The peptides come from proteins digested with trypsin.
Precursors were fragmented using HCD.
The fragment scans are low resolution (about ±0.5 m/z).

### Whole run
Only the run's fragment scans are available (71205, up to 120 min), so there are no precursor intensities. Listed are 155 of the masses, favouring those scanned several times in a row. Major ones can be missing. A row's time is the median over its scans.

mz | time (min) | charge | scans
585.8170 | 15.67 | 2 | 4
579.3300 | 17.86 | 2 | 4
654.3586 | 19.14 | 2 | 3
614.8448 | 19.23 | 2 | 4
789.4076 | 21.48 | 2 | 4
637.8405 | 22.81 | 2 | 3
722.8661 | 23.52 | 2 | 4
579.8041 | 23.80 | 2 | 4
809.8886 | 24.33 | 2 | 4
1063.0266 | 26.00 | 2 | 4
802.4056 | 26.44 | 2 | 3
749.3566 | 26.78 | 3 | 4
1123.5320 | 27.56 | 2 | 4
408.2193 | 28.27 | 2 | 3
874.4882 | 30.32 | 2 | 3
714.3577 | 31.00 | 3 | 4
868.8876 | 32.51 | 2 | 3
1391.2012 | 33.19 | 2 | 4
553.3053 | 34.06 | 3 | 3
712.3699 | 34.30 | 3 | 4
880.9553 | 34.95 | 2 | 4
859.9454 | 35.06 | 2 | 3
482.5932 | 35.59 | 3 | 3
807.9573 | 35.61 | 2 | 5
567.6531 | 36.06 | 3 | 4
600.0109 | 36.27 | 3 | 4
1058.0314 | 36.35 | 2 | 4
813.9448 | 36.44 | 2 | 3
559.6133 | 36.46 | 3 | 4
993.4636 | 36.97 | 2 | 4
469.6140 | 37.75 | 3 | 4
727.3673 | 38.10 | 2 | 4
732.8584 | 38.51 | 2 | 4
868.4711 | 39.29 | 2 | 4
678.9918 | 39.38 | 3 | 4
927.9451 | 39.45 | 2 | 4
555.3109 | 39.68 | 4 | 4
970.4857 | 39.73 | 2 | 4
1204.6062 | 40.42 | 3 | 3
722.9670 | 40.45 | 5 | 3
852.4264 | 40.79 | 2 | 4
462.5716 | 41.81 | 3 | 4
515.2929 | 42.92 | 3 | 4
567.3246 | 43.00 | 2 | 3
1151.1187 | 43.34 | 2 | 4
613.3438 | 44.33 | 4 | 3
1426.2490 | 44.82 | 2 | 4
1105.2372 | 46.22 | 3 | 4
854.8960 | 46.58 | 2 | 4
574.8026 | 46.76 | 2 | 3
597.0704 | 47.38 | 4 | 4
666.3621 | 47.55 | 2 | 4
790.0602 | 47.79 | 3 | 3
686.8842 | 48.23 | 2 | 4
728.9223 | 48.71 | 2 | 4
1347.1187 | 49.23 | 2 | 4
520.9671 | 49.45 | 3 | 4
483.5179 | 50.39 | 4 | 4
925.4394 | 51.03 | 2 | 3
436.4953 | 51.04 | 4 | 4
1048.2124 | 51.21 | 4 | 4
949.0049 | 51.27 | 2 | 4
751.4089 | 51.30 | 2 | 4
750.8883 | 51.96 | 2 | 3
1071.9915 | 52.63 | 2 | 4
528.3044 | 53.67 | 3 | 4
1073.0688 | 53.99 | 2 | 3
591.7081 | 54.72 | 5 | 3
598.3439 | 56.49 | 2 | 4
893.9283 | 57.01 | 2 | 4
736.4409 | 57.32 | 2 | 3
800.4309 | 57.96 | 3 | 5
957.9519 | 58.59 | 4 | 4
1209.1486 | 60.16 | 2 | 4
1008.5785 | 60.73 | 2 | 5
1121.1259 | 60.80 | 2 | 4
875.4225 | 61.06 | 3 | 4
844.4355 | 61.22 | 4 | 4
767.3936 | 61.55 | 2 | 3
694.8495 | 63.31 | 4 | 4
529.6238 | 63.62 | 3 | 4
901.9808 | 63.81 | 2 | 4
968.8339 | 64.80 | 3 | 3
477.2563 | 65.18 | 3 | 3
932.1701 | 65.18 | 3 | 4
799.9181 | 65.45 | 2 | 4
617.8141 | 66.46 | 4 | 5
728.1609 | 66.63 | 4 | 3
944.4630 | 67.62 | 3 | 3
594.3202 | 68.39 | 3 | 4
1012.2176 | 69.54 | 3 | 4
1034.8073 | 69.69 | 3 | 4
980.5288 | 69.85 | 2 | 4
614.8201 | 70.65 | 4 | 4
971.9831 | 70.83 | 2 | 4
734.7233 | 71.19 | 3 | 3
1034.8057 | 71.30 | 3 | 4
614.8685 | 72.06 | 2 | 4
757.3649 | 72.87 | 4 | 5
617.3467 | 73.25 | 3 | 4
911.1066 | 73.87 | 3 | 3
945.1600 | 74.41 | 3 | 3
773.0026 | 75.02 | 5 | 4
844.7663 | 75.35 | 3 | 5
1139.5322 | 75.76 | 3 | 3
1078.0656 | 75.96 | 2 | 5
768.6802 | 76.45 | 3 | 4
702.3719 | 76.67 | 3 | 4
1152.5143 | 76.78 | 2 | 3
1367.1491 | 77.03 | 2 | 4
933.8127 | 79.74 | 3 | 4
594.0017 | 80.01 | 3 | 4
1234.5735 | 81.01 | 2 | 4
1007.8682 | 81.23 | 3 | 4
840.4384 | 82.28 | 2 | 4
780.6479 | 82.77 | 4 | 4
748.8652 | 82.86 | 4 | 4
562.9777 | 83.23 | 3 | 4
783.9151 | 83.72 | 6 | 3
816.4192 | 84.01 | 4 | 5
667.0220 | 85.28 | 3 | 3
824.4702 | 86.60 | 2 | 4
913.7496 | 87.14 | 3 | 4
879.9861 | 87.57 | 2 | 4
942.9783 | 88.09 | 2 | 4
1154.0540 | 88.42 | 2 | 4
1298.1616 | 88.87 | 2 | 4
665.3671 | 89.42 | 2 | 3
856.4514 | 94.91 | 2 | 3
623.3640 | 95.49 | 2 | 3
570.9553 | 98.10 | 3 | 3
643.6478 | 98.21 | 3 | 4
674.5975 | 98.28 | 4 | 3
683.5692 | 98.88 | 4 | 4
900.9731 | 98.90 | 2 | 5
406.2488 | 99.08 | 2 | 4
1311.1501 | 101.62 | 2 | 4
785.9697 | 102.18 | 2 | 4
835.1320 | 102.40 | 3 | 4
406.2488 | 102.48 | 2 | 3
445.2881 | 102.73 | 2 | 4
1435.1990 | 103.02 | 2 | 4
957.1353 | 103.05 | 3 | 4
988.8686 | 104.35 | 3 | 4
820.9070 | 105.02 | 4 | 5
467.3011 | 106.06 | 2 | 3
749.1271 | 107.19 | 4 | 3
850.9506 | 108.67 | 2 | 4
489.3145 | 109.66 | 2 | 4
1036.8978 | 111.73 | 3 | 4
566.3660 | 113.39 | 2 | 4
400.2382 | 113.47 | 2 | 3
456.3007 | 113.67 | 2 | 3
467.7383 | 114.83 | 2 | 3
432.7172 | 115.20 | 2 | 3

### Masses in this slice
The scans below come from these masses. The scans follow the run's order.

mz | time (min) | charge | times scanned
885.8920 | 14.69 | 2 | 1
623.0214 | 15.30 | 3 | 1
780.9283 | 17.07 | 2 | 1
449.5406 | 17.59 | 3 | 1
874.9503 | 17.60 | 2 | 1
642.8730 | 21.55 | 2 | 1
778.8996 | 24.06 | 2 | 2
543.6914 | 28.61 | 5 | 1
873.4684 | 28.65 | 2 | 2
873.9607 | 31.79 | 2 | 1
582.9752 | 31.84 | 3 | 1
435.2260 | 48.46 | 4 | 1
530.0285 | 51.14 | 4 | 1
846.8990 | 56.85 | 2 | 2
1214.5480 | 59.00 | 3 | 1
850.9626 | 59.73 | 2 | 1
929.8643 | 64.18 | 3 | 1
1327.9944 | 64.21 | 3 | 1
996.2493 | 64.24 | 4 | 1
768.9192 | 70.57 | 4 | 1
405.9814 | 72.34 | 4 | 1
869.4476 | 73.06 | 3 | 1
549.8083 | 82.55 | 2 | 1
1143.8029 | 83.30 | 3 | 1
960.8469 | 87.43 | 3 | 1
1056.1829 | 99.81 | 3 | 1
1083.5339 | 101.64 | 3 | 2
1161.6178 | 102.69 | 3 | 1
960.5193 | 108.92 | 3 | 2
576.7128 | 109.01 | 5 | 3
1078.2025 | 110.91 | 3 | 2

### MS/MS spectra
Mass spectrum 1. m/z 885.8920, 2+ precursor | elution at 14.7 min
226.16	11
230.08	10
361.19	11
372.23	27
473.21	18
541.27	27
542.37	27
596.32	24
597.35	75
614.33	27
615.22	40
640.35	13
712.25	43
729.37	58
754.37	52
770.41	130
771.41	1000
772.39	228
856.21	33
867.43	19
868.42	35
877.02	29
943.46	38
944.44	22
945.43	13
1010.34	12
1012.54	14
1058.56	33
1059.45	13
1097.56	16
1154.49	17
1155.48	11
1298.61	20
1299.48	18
Interpretation: GADNDGSGSESGYTTPKK (strong)
Ions assigned:
877.02,p-H2O++
372.23,y3

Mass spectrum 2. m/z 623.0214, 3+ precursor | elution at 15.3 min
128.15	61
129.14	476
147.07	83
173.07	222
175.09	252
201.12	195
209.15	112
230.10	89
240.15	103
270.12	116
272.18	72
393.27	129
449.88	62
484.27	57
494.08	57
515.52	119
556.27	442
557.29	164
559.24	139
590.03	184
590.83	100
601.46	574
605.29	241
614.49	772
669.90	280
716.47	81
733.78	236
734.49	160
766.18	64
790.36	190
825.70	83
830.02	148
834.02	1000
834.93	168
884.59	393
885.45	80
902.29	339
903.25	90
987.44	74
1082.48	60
Interpretation: VTSLQGRPQDTKPGVKR (very strong)
Ions assigned:
834.02,y15++
556.27,y5
884.59,y16++
669.90,y12++
175.09,y1
733.78,y13++ or b14++
173.07,a2
201.12,b2
790.36,y14++
590.03,y16+++
557.29,y5 M+1
393.27,y7++
270.12,b3-H2O
230.10,y4++
1082.48,b10
484.27,b9++

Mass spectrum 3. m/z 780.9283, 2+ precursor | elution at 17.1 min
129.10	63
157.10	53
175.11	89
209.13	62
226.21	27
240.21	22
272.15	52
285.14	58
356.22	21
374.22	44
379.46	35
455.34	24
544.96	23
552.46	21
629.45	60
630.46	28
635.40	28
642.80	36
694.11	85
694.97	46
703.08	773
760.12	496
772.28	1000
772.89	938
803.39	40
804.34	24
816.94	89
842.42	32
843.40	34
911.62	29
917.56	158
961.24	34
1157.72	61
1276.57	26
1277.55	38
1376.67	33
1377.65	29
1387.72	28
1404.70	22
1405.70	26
Interpretation: RQPAPPREAHFVR (strong)
Ions assigned:
772.28,p-H2O++
772.89,p-NH3++
703.08,y12++
175.11,y1
694.11,b12++ or y12-H2O++
129.10,a1
285.14,b2
157.10,y1-H2O
803.39,b7
1387.72,y12-NH3
1276.57,y11
804.34,b7 M+1
1404.70,y12

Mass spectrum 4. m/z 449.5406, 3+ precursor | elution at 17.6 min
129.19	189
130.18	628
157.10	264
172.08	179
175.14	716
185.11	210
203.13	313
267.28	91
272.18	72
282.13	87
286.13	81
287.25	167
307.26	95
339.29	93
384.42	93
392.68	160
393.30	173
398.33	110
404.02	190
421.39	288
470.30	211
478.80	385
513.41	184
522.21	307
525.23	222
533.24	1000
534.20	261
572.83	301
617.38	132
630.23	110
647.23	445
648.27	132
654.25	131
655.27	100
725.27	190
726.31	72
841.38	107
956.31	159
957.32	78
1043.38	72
Interpretation: TTTSN(deam)GHNPFRN (strong)
Ions assigned:
533.24,y4
175.14,a2
647.23,y5
478.80,y8++
203.13,b2
522.21,y9++
572.83,y10++
421.39,y7++
534.20,y4 M+1
185.11,b2-H2O
513.41,y9-H2O++
392.68,y6++
956.31,y8
648.27,y5 M+1
630.23,y5-NH3
841.38,y7
267.28,y4++
282.13,b6++
286.13,b3-H2O
957.32,y8 M+1
1043.38,y9
272.18,y2-NH3

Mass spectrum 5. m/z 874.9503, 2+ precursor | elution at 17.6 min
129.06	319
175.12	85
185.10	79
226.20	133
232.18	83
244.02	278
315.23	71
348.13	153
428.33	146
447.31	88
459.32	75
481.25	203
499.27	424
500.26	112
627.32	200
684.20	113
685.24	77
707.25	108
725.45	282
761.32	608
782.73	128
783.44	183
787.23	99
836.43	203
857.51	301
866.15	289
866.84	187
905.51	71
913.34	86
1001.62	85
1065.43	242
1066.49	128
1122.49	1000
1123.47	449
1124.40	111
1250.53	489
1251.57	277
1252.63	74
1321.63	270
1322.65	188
Interpretation: AIDKAKGGGDETFVQGR (very strong)
Ions assigned:
1122.49,y11
1250.53,y12
1123.47,y11 M+1
499.27,b5
866.15,p-H2O++
725.45,y14++
1251.57,y12 M+1
1321.63,y13
1065.43,y10
481.25,b5-H2O
836.43,y7
627.32,b6
1322.65,y13 M+1
428.33,b4
1066.49,y10 M+1
782.73,y15++
500.26,b5 M+1
707.25,y6
913.34,b10
175.12,y1
232.18,y2
185.10,b2
459.32,y4

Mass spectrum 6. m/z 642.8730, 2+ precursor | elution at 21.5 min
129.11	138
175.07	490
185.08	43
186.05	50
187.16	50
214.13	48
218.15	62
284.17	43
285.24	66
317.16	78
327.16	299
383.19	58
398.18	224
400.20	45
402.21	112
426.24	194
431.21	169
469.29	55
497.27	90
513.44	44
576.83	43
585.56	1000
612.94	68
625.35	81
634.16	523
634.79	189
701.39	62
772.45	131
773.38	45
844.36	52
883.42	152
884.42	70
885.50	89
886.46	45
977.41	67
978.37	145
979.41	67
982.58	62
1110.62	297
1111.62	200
Interpretation: DAGRIAGLEVKR (very strong)
Ions assigned:
585.56,y11++
634.16,p-H2O++
175.07,y1
1110.62,b11
1111.62,b11 M+1
634.79,p-NH3++
883.42,b9
772.45,y7
402.21,y3
885.50,y8
884.42,b9 M+1
285.24,y2-H2O
982.58,b10
701.39,y6
383.19,b4-NH3
400.20,b4
886.46,y8 M+1
773.38,y7 M+1

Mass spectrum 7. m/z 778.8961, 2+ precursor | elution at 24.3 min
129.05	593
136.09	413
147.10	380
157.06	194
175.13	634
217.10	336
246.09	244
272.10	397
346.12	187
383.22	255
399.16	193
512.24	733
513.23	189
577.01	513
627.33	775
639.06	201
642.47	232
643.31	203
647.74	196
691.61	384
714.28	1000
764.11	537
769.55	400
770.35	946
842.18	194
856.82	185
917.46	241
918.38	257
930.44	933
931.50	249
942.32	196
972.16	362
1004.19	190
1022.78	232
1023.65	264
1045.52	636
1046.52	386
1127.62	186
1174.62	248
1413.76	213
Interpretation: MLTIRVTDDEHAR (very strong)
Ions assigned:
714.28,b6
770.35,p-H2O++
930.44,b8
627.33,y5
512.24,y4
1045.52,b9
175.13,y1
1046.52,b9 M+1
217.10,a2
383.22,y3
931.50,b8 M+1
1174.62,b10
246.09,y2
942.32,y8
157.06,y1-H2O
513.23,y4 M+1
346.12,b3

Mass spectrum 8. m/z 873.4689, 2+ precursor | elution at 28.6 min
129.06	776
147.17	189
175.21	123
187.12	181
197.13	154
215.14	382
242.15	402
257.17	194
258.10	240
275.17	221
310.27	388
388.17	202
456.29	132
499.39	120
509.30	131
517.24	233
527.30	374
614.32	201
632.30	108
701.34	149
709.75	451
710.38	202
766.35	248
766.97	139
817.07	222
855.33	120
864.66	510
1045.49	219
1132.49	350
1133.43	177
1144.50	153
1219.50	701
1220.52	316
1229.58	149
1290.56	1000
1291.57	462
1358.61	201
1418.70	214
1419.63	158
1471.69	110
Interpretation: ITIKASSGLNEDEIQK (very strong)
Ions assigned:
1290.56,y12
129.06,y1-H2O
1219.50,y11
864.66,p-H2O++
1291.57,y12 M+1
709.75,y13++
310.27,b3-H2O
215.14,b2
527.30,b5
1132.49,y10
1220.52,y11 M+1
766.35,y14++
258.10,y2-NH3
517.24,y4
817.07,y15++
275.17,y2
1045.49,y9
1418.70,y13
388.17,y3
614.32,b6
1358.61,b13
257.17,y2-H2O
147.17,y1
187.12,a2
1133.43,y10 M+1
1419.63,y13 M+1
197.13,b2-H2O
1229.58,b12
701.34,b7
456.29,b4
509.30,b5-H2O
499.39,a5
1471.69,b14
632.30,y5

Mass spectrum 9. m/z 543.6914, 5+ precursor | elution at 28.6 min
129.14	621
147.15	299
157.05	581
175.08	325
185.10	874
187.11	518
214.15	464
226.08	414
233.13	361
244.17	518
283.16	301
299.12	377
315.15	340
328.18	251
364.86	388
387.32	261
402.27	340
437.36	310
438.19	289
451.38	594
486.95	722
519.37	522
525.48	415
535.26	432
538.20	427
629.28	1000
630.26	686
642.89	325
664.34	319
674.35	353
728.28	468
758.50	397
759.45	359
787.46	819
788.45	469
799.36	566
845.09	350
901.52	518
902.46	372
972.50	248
Interpretation: RNMINVALNN(deam)GTLQHPVKGVHTGSR (moderate)
Ions assigned:
629.28,b5
787.46,y15++
129.14,a1
157.05,y1-H2O
799.36,b7
728.28,b6
525.48,y15+++
364.86,b6++
845.09,y16++
402.27,b3
315.15,b5++
175.08,y1

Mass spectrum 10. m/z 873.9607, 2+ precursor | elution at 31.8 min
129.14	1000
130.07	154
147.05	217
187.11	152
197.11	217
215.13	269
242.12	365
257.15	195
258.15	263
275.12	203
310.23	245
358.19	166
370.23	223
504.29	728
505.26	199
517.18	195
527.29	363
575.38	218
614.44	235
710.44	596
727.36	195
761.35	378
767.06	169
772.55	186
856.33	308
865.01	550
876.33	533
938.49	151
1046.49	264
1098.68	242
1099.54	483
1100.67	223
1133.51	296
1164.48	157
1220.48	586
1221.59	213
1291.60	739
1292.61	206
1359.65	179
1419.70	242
Relative to scan 8, the neutral mass is about 0.98 Da heavier. Shared peaks include scan 8's b2, b5, b6, y1, y2 and y4.
Interpretation: ITIKASSGLN(deam)EDEIQK (very strong)
Ions assigned:
129.14,y1-H2O
1291.60,y12
710.44,y13++
1220.48,y11
865.01,p-H2O++
876.33,y7
761.35,y6
527.29,b5
1133.51,y10
215.13,b2
1046.49,y9
258.15,y2-NH3
310.23,b3-H2O
1419.70,y13
614.44,b6
370.23,y3-H2O
197.11,b2-H2O
147.05,y1
1221.59,y11 M+1
1292.61,y12 M+1
275.12,y2
257.15,y2-H2O
517.18,y4
1359.65,b13
767.06,y14++
187.11,a2

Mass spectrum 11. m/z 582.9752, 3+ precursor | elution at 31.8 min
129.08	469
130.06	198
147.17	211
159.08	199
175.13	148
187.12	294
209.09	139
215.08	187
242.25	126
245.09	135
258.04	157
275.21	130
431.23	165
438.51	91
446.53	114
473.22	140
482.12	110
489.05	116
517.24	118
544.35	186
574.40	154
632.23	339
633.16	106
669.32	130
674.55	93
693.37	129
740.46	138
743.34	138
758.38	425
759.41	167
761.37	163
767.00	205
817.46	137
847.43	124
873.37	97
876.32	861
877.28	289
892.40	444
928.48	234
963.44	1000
The same neutral mass as scan 10, in a different charge state and at about the same time. Recurring here: that scan's b2, y1, y2, y4, y6, y7 and y14++.
Interpretation: ITIKASSGLN(deam)EDEIQK (very strong)
Ions assigned:
876.32,y7
129.08,y1-H2O
758.38,b8
632.23,y5
187.12,a2
877.28,y7 M+1
147.17,y1
767.00,y14++
215.08,b2
759.41,b8 M+1
761.37,y6
743.34,y6-H2O
817.46,y15++
275.21,y2
517.24,y4
633.16,y5 M+1

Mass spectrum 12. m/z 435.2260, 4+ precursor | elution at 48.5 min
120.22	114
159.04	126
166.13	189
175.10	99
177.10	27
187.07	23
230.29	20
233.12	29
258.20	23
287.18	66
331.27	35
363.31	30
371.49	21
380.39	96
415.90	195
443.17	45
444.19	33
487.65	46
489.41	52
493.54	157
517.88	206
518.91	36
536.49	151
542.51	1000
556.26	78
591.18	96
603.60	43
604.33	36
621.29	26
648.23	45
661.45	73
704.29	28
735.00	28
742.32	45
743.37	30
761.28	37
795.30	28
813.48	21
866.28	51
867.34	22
Interpretation: LFRDGDGFAWIERR (strong)
Ions assigned:
542.51,y13+++
517.88,y8++
415.90,y6++
166.13,y2++
493.54,y12+++
536.49,y13-H2O+++
159.04,imm. W
120.22,imm. F
175.10,y1
380.39,y5++
556.26,y4-NH3
661.45,y11++
287.18,y4++
489.41,y7++
443.17,y3-NH3
761.28,b7
331.27,y2
233.12,a2

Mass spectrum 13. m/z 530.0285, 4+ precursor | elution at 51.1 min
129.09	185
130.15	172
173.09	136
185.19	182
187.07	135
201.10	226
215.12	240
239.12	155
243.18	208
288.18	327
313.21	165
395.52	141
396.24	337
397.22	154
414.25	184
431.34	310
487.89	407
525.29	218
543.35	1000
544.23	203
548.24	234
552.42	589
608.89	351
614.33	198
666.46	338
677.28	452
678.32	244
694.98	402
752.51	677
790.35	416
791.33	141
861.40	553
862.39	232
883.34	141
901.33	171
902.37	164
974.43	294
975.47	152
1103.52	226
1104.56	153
Interpretation: KALTEAN(deam)GDIELAIENMRK (strong)
Ions assigned:
543.35,b5
752.51,y13++
552.42,y9++
861.40,y7
677.28,y5
790.35,y6
487.89,y8++
694.98,y12++
608.89,y10++
666.46,y11++
396.24,b4-H2O
431.34,y7++
974.43,y8
678.32,y5 M+1
548.24,y4
862.39,y7 M+1
1103.52,y9
525.29,b5-H2O
544.23,b5 M+1
614.33,b6
129.09,y1-H2O
414.25,b4
901.33,b9
313.21,b3
1104.56,y9 M+1
975.47,y8 M+1
883.34,b9-H2O
791.33,y6 M+1

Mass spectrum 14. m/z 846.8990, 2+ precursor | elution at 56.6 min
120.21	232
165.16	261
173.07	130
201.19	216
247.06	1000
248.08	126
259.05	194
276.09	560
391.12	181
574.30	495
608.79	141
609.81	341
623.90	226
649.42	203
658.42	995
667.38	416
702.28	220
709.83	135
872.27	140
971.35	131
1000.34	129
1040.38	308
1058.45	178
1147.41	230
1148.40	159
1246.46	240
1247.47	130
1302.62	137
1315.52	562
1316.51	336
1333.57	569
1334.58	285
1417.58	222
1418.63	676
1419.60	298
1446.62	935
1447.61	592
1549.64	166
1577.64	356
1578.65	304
Interpretation: FQDEEVQRDVSIMP (very strong)
Ions assigned:
247.06,y2
1446.62,b12
1447.61,b12 M+1
1333.57,b11
1315.52,b11-H2O
276.09,b2
574.30,b9++
667.38,b11++
1577.64,b13
1316.51,b11-H2O M+1
1578.65,b13 M+1
1334.58,b11 M+1
1246.46,b10
1147.41,b9
623.90,b10++
1417.58,y12
259.05,b2-NH3
391.12,b3
1549.64,a13
1148.40,b9 M+1
1302.62,y11
709.83,y12++
1247.47,b10 M+1

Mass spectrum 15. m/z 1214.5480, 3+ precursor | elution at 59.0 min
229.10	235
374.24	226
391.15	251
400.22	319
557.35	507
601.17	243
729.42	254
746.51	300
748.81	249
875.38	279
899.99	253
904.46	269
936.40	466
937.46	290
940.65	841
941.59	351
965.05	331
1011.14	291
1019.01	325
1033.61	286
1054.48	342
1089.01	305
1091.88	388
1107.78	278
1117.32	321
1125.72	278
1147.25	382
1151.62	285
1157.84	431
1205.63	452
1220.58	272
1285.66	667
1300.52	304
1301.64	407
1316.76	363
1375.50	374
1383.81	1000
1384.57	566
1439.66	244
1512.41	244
Interpretation: LDAATM(ox)QQPVSDADLQSYYDQHQDQFTQPQR via the M+1 peak (weak) / LDAATM(ox)QQPVSDADIQSYYDQHQDQFTQPQR via the M+1 peak (weak)
The sequence fits with Ile and with Leu.
Ions assigned for the first candidate:
1383.81,y23++
1285.66,y21++
1091.88,y17++
1147.25,y9
1019.01,y8
400.22,y3
875.38,b8
904.46,y7
601.17,b6-H2O
229.10,b2
374.24,b7++

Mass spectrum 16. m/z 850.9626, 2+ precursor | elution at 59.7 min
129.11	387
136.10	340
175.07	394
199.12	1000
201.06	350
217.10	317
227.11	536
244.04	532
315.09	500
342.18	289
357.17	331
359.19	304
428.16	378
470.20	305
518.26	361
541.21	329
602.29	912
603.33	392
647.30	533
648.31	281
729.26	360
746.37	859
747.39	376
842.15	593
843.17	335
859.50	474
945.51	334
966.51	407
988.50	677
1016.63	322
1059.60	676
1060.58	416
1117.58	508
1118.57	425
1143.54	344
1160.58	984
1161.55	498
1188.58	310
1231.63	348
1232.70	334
Interpretation: LIDQATAEIVETAK(carb)R (strong)
Ions assigned:
199.12,a2
1160.58,y10
746.37,y6
988.50,y8
1059.60,y9
842.15,p-H2O++
227.11,b2
647.30,y5
1161.55,y10 M+1
859.50,y7
1060.58,y9 M+1
175.07,y1
747.39,y6 M+1
518.26,y4
1231.63,y11
1232.70,y11 M+1
541.21,b5
470.20,b4
342.18,b3
648.31,y5 M+1

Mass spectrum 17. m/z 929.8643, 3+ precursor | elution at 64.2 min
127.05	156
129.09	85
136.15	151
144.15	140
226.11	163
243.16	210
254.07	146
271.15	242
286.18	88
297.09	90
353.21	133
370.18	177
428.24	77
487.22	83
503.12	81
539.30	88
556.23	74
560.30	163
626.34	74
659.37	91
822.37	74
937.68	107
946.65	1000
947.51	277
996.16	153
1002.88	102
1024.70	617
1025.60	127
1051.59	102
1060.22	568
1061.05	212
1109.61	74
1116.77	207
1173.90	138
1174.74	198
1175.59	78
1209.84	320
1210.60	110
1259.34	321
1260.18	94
Interpretation: K(carb)VVADIAGVPAQINIAEVRKPELDAK (weak)
Ions assigned:
946.65,y17++
1024.70,y19++
1060.22,y20++
1259.34,y24++
1209.84,y23++
271.15,b2
243.16,a2
1116.77,y21++
370.18,b3
996.16,y18++
136.15,b2++
254.07,b2-NH3
144.15,a1
1173.90,y22++
353.21,b3-NH3
937.68,y17-H2O++
1051.59,y20-NH3++ or y20-H2O++
539.30,b5-NH3
129.09,y1-H2O
428.24,y4-H2O
556.23,b5

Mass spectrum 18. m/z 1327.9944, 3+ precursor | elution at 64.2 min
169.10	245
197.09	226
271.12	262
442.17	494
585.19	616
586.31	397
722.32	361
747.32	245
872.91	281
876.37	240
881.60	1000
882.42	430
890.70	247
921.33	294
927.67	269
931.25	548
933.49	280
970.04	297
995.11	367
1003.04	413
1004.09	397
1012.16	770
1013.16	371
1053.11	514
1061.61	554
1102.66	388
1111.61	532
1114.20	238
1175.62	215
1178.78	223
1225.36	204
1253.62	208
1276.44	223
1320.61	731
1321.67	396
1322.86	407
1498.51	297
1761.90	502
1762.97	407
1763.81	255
Interpretation: NRGTGFNQNNGTGSENFGLGVVPVSASPSSVEVHPVLEK (weak)
Ions assigned:
881.60,y17++
1012.16,b20++
1320.61,y12
585.19,y5
1061.61,b21++
931.25,y18++
1761.90,y17
1003.04,b20-H2O++
1762.97,y17 M+1
1321.67,y12 M+1
722.32,y6
933.49,y8-NH3
271.12,b2
747.32,b7

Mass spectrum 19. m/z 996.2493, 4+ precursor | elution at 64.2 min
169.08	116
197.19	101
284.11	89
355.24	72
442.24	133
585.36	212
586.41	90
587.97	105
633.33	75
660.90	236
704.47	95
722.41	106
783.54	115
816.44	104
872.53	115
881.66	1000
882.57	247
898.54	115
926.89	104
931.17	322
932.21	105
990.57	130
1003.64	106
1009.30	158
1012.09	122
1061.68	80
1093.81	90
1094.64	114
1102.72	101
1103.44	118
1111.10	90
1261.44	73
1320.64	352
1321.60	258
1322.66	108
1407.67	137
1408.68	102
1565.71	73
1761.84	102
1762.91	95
Interpretation: NRGTGFNQNNGTGSENFGLGVVPVSASPSSVEVHPVLEK (strong)
Ions assigned:
881.66,y17++
1320.64,y12
931.17,y18++
1321.60,y12 M+1
660.90,y12++
585.36,y5
1009.30,y20++
1407.67,y13
1012.09,b20++
1103.44,b10
783.54,y15++
898.54,b17++
722.41,y6
926.89,b18++
1408.68,y13 M+1
1761.84,y17
704.47,y13++
1762.91,y17 M+1
1111.10,b22++
586.41,y5 M+1
1061.68,b21++
633.33,b6
1565.71,y15
1261.44,b12

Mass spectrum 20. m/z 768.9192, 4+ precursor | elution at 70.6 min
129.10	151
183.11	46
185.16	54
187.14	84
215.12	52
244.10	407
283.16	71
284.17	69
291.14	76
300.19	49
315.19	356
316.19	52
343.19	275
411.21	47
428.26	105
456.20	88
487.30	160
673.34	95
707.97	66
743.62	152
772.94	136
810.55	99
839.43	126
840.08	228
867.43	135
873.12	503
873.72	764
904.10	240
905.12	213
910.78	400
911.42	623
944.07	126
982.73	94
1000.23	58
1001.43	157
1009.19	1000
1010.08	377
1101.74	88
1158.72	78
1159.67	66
Interpretation: AGDVITSLNGKPISSFAALRAQVGTMPVGSK (very strong)
Ions assigned:
1009.19,y20++
911.42,b10-NH3
873.12,y26+++
244.10,b3
910.78,y27+++
315.19,a4
343.19,b4
904.10,y18++
487.30,y5
1001.43,y30+++
743.62,y15++
129.10,b2
772.94,y23+++
944.07,y28+++
839.43,y25+++
428.26,a5
810.55,y24+++
673.34,y20+++
456.20,b5
1101.74,y22++
1158.72,y23++
291.14,y3
707.97,y14++

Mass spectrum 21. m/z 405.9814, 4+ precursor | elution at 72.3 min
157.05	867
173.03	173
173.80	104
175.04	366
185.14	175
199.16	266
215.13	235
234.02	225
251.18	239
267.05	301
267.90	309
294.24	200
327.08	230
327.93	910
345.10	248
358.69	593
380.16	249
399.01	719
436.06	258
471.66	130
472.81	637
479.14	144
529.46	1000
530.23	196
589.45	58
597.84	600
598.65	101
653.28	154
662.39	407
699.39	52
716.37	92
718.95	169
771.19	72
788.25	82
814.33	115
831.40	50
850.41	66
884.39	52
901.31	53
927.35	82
Interpretation: ALLEHLIDELEK(ac)R (moderate)
Ions assigned:
529.46,y8++
157.05,a2 or y1-H2O
399.01,y9+++
472.81,y7++
597.84,y9++
358.69,y5++
662.39,y10++
175.04,y1
345.10,y2
327.08,y2-H2O
294.24,y4++
185.14,b2
173.03,y2++
718.95,y11++
653.28,y10-H2O++
814.33,y6-NH3
716.37,y5
699.39,y5-NH3
831.40,y6

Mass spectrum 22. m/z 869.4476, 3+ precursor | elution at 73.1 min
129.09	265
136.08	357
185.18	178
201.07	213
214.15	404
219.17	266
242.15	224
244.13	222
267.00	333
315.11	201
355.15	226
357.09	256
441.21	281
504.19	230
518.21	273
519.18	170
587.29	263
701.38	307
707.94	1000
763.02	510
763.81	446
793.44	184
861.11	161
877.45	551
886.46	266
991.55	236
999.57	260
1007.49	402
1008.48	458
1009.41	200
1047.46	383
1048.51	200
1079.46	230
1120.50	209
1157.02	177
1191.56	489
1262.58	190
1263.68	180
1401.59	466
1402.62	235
Interpretation: YMNSLLIGELAPEQPSFEPTKNK (strong)
Ions assigned:
877.45,y16-H2O++
1401.59,y12
1047.46,y9
136.08,imm. Y
267.00,a2
701.38,y12++
886.46,y16++
129.09,y1-H2O
587.29,y5
999.57,y18++
1402.62,y12 M+1
244.13,y2-NH3
1048.51,y9 M+1
793.44,y14++
1157.02,y21++

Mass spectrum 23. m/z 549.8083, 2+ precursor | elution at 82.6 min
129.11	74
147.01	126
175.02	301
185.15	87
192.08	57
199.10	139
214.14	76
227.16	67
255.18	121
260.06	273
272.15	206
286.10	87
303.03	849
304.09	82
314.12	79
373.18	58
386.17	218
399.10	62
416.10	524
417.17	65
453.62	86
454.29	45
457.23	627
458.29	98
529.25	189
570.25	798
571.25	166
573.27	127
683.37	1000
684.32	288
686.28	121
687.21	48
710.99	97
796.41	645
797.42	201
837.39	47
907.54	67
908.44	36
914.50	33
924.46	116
Interpretation: (carb)-MQILLANPR (strong)
Ions assigned:
683.37,y6
303.03,b2
570.25,y5
796.41,y7
457.23,y4
416.10,b3
175.02,b1 or y1
684.32,y6 M+1
386.17,y3
272.15,y2
797.42,y7 M+1
529.25,b4
571.25,y5 M+1
147.01,a1
255.18,y2-NH3
924.46,b8 or y8
458.29,y4 M+1
286.10,b2-NH3 or y5++
417.17,b3 M+1
399.10,b3-NH3

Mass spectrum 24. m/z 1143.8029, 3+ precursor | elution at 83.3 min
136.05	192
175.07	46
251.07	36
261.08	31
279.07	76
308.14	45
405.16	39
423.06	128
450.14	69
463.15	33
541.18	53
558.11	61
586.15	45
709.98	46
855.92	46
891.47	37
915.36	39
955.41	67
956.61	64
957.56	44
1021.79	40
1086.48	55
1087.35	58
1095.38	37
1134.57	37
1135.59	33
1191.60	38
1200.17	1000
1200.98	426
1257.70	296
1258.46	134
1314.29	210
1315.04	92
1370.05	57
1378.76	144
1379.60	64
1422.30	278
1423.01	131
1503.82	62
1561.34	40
Interpretation: SSYDYGELDPEMEMAYEGQYDAYRDQFR via the M+1 peak (weak)
Ions assigned:
1200.17,y19++
1257.70,y20++
1314.29,y21++
136.05,imm. Y
1378.76,y22++
450.14,y3
955.41,y7
855.92,y13++
709.98,y11++
1021.79,y16++
915.36,b8
891.47,y14++

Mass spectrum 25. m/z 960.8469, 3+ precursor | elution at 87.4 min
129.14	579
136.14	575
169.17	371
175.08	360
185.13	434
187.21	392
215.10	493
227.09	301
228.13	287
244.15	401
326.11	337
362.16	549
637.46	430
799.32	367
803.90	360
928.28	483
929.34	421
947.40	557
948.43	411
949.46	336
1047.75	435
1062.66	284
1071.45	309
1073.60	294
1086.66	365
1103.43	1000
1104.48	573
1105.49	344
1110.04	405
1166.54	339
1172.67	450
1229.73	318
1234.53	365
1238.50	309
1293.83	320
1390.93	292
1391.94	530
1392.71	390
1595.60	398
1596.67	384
Interpretation: GELHLSVLIENMRREGFELAVSRPK (very weak)
Ions assigned:
1103.43,y10
129.14,y1-H2O
1104.48,y10 M+1
637.46,b6
244.15,y2
187.21,b2
1166.54,y20++

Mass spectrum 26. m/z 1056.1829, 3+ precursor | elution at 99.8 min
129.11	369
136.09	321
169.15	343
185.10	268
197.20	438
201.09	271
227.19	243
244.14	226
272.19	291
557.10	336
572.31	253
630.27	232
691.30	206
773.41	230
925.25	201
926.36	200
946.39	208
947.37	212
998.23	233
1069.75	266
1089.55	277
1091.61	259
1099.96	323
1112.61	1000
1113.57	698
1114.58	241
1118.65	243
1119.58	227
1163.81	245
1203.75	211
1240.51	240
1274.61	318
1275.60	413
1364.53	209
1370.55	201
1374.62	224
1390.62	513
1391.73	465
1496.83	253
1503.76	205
Interpretation: QRDTEMGQQSLLFQIDYPEIAEGIMPR via the M+1 peak (strong)
Ions assigned:
1112.61,y10
1113.57,y10 M+1
1390.62,y12
1391.73,y12 M+1
1275.60,y11
557.10,y10++
136.09,imm. Y
1274.61,b11
272.19,y2
201.09,b3++
630.27,b5
773.41,y7
1374.62,y24-H2O++
946.39,b8
1503.76,y13

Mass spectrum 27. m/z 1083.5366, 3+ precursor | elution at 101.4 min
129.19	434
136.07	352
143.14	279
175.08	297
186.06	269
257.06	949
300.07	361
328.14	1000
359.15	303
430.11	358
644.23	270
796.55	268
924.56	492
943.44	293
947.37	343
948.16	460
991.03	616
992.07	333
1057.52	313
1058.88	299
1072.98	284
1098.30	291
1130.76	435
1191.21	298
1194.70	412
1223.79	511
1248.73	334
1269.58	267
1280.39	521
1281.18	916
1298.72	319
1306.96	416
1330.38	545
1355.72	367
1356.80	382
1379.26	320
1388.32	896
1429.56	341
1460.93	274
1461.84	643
Interpretation: AANAFDVDGETAAMLVSVAM(ox)NDDQPIAVLKR (moderate) / AANAFDVDGETAAM(ox)LVSVAMNDDQPIAVLKR (very weak)
Too few site-determining ions to place the modification firmly.
Ions assigned for the first candidate:
328.14,b4
257.06,b3
991.03,b20++
1330.38,y25++
1280.39,y24++
924.56,y8
1194.70,y22++
175.08,y1
943.44,y17++
143.14,b2
1460.93,y27++
796.55,y7

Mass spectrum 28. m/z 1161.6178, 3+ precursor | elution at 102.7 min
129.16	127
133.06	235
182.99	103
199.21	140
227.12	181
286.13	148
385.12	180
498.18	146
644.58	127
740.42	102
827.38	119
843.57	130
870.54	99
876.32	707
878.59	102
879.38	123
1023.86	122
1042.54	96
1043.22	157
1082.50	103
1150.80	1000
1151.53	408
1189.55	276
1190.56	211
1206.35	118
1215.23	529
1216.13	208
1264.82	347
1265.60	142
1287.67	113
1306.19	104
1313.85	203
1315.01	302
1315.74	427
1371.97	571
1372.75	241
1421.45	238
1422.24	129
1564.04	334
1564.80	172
Interpretation: ILEPGMVLTVEPGLYIAPDADVPEQYRGIGIR via the M+1 peak (strong)
Ions assigned:
1150.80,y21++
1371.97,y25++
1215.23,y22++
1264.82,y23++
1564.04,y29++
1315.01,y24++
1421.45,y26++
227.12,b2
1043.22,y29+++
498.18,y5-NH3
199.21,a2
843.57,y15++ or y23+++
644.58,y11++
879.38,y16++
1206.35,y22-H2O++
1287.67,y11
1306.19,y24-H2O++
740.42,b7

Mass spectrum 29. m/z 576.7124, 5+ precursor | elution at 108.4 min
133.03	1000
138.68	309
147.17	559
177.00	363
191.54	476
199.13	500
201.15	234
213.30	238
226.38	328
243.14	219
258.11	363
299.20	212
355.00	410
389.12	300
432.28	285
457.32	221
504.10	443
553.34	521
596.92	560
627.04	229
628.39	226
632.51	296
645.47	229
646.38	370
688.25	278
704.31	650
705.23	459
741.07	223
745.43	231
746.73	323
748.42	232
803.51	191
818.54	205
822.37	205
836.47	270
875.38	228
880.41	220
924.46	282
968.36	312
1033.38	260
Interpretation: ILDDLRHLESVVTNKISEIEADLEK (very strong)
Ions assigned:
704.31,y6
596.92,b10++
147.17,y1
553.34,b9++
199.13,a2
504.10,y4
646.38,b11++
746.73,b13++
138.68,y2++
389.12,y3
432.28,b7++
924.46,b16++
1033.38,y9
745.43,y13++
645.47,b17+++
457.32,b4
803.51,b14++

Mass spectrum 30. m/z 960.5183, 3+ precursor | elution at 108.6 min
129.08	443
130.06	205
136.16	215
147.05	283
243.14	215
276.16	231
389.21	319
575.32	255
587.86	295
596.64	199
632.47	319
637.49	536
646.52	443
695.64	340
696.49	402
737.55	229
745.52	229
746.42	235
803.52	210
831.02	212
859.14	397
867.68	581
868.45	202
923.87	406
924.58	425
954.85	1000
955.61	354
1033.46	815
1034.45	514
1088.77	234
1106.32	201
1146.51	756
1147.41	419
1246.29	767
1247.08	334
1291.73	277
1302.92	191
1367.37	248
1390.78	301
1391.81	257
Same neutral mass as scan 29, at another charge and at about the same time. Shared peaks include that scan's b10++, b11++, b13++, b14++, y1, y3, y9 and y13++.
Interpretation: ILDDLRHLESVVTNKISEIEADLEK (very strong)
Ions assigned:
954.85,p-H2O+++
1033.46,y9
1246.29,b22++
1146.51,y10
867.68,b15++
1034.45,y9 M+1
646.52,b11++
129.08,y1-H2O
1147.41,y10 M+1
923.87,b16++
695.64,b12++
389.21,y3
1390.78,b12
587.86,b10-H2O++
147.05,y1
1291.73,b11
1391.81,b12 M+1
575.32,y5
1367.37,b24++
746.42,b13++
1088.77,b19++
276.16,y2
737.55,b13-H2O++
745.52,y13++
803.52,b14++
596.64,b10++
1302.92,b23++

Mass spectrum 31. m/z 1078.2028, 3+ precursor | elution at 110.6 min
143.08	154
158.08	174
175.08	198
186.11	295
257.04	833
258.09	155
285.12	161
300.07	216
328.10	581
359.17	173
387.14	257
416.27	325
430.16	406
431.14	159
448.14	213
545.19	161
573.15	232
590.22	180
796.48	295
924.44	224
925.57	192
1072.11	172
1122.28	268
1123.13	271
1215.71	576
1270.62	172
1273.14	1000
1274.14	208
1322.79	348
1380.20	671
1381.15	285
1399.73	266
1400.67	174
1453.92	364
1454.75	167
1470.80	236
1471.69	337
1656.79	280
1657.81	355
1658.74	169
Interpretation: AANAFDVDGETAAMLVSVAMNDDQPIAVLKR (strong)
Ions assigned:
1273.14,y24++
257.04,b3
328.10,b4
1657.81,y15 M+1
416.27,y3
796.48,y7
1656.79,y15
1122.28,y21++
1399.73,y12
1470.80,y13
573.15,b6-NH3
924.44,y8
300.07,a4
175.08,y1
590.22,b6
1400.67,y12 M+1
158.08,y1-NH3
285.12,y2-H2O
143.08,b2

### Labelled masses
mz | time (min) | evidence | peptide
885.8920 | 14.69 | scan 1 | GADNDGSGSESGYTTPKK
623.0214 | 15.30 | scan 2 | VTSLQGRPQDTKPGVKR
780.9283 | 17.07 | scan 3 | RQPAPPREAHFVR
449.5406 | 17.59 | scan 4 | TTTSN(deam)GHNPFRN
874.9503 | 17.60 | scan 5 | AIDKAKGGGDETFVQGR
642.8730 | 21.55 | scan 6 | DAGRIAGLEVKR
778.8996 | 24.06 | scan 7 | MLTIRVTDDEHAR
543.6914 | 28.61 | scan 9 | RNMINVALNN(deam)GTLQHPVKGVHTGSR (uncertain)
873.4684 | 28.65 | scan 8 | ITIKASSGLNEDEIQK
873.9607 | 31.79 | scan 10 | ITIKASSGLN(deam)EDEIQK
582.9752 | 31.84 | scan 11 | ITIKASSGLN(deam)EDEIQK
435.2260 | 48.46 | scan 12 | LFRDGDGFAWIERR
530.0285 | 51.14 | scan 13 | KALTEAN(deam)GDIELAIENMRK
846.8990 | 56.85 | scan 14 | FQDEEVQRDVSIMP
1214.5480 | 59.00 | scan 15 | LDAATM(ox)QQPVSDADLQSYYDQHQDQFTQPQR via the M+1 peak (I or L uncertain)
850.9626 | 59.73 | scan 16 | LIDQATAEIVETAK(carb)R
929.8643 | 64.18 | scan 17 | K(carb)VVADIAGVPAQINIAEVRKPELDAK (only a guess)
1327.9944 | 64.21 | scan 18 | NRGTGFNQNNGTGSENFGLGVVPVSASPSSVEVHPVLEK (uncertain)
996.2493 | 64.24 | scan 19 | NRGTGFNQNNGTGSENFGLGVVPVSASPSSVEVHPVLEK
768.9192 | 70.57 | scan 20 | AGDVITSLNGKPISSFAALRAQVGTMPVGSK
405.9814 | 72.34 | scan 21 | ALLEHLIDELEK(ac)R (uncertain)
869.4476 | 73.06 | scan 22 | YMNSLLIGELAPEQPSFEPTKNK
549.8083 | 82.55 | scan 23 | (carb)-MQILLANPR
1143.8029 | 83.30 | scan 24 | SSYDYGELDPEMEMAYEGQYDAYRDQFR via the M+1 peak (only a guess)
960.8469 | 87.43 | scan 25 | GELHLSVLIENMRREGFELAVSRPK (only a guess)
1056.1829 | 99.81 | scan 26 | QRDTEMGQQSLLFQIDYPEIAEGIMPR via the M+1 peak
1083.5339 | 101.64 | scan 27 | AANAFDVDGETAAMLVSVAM(ox)NDDQPIAVLKR (site uncertain)
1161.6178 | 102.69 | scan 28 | ILEPGMVLTVEPGLYIAPDADVPEQYRGIGIR via the M+1 peak
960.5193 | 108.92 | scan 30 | ILDDLRHLESVVTNKISEIEADLEK
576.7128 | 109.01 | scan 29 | ILDDLRHLESVVTNKISEIEADLEK
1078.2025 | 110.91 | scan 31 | AANAFDVDGETAAMLVSVAMNDDQPIAVLKR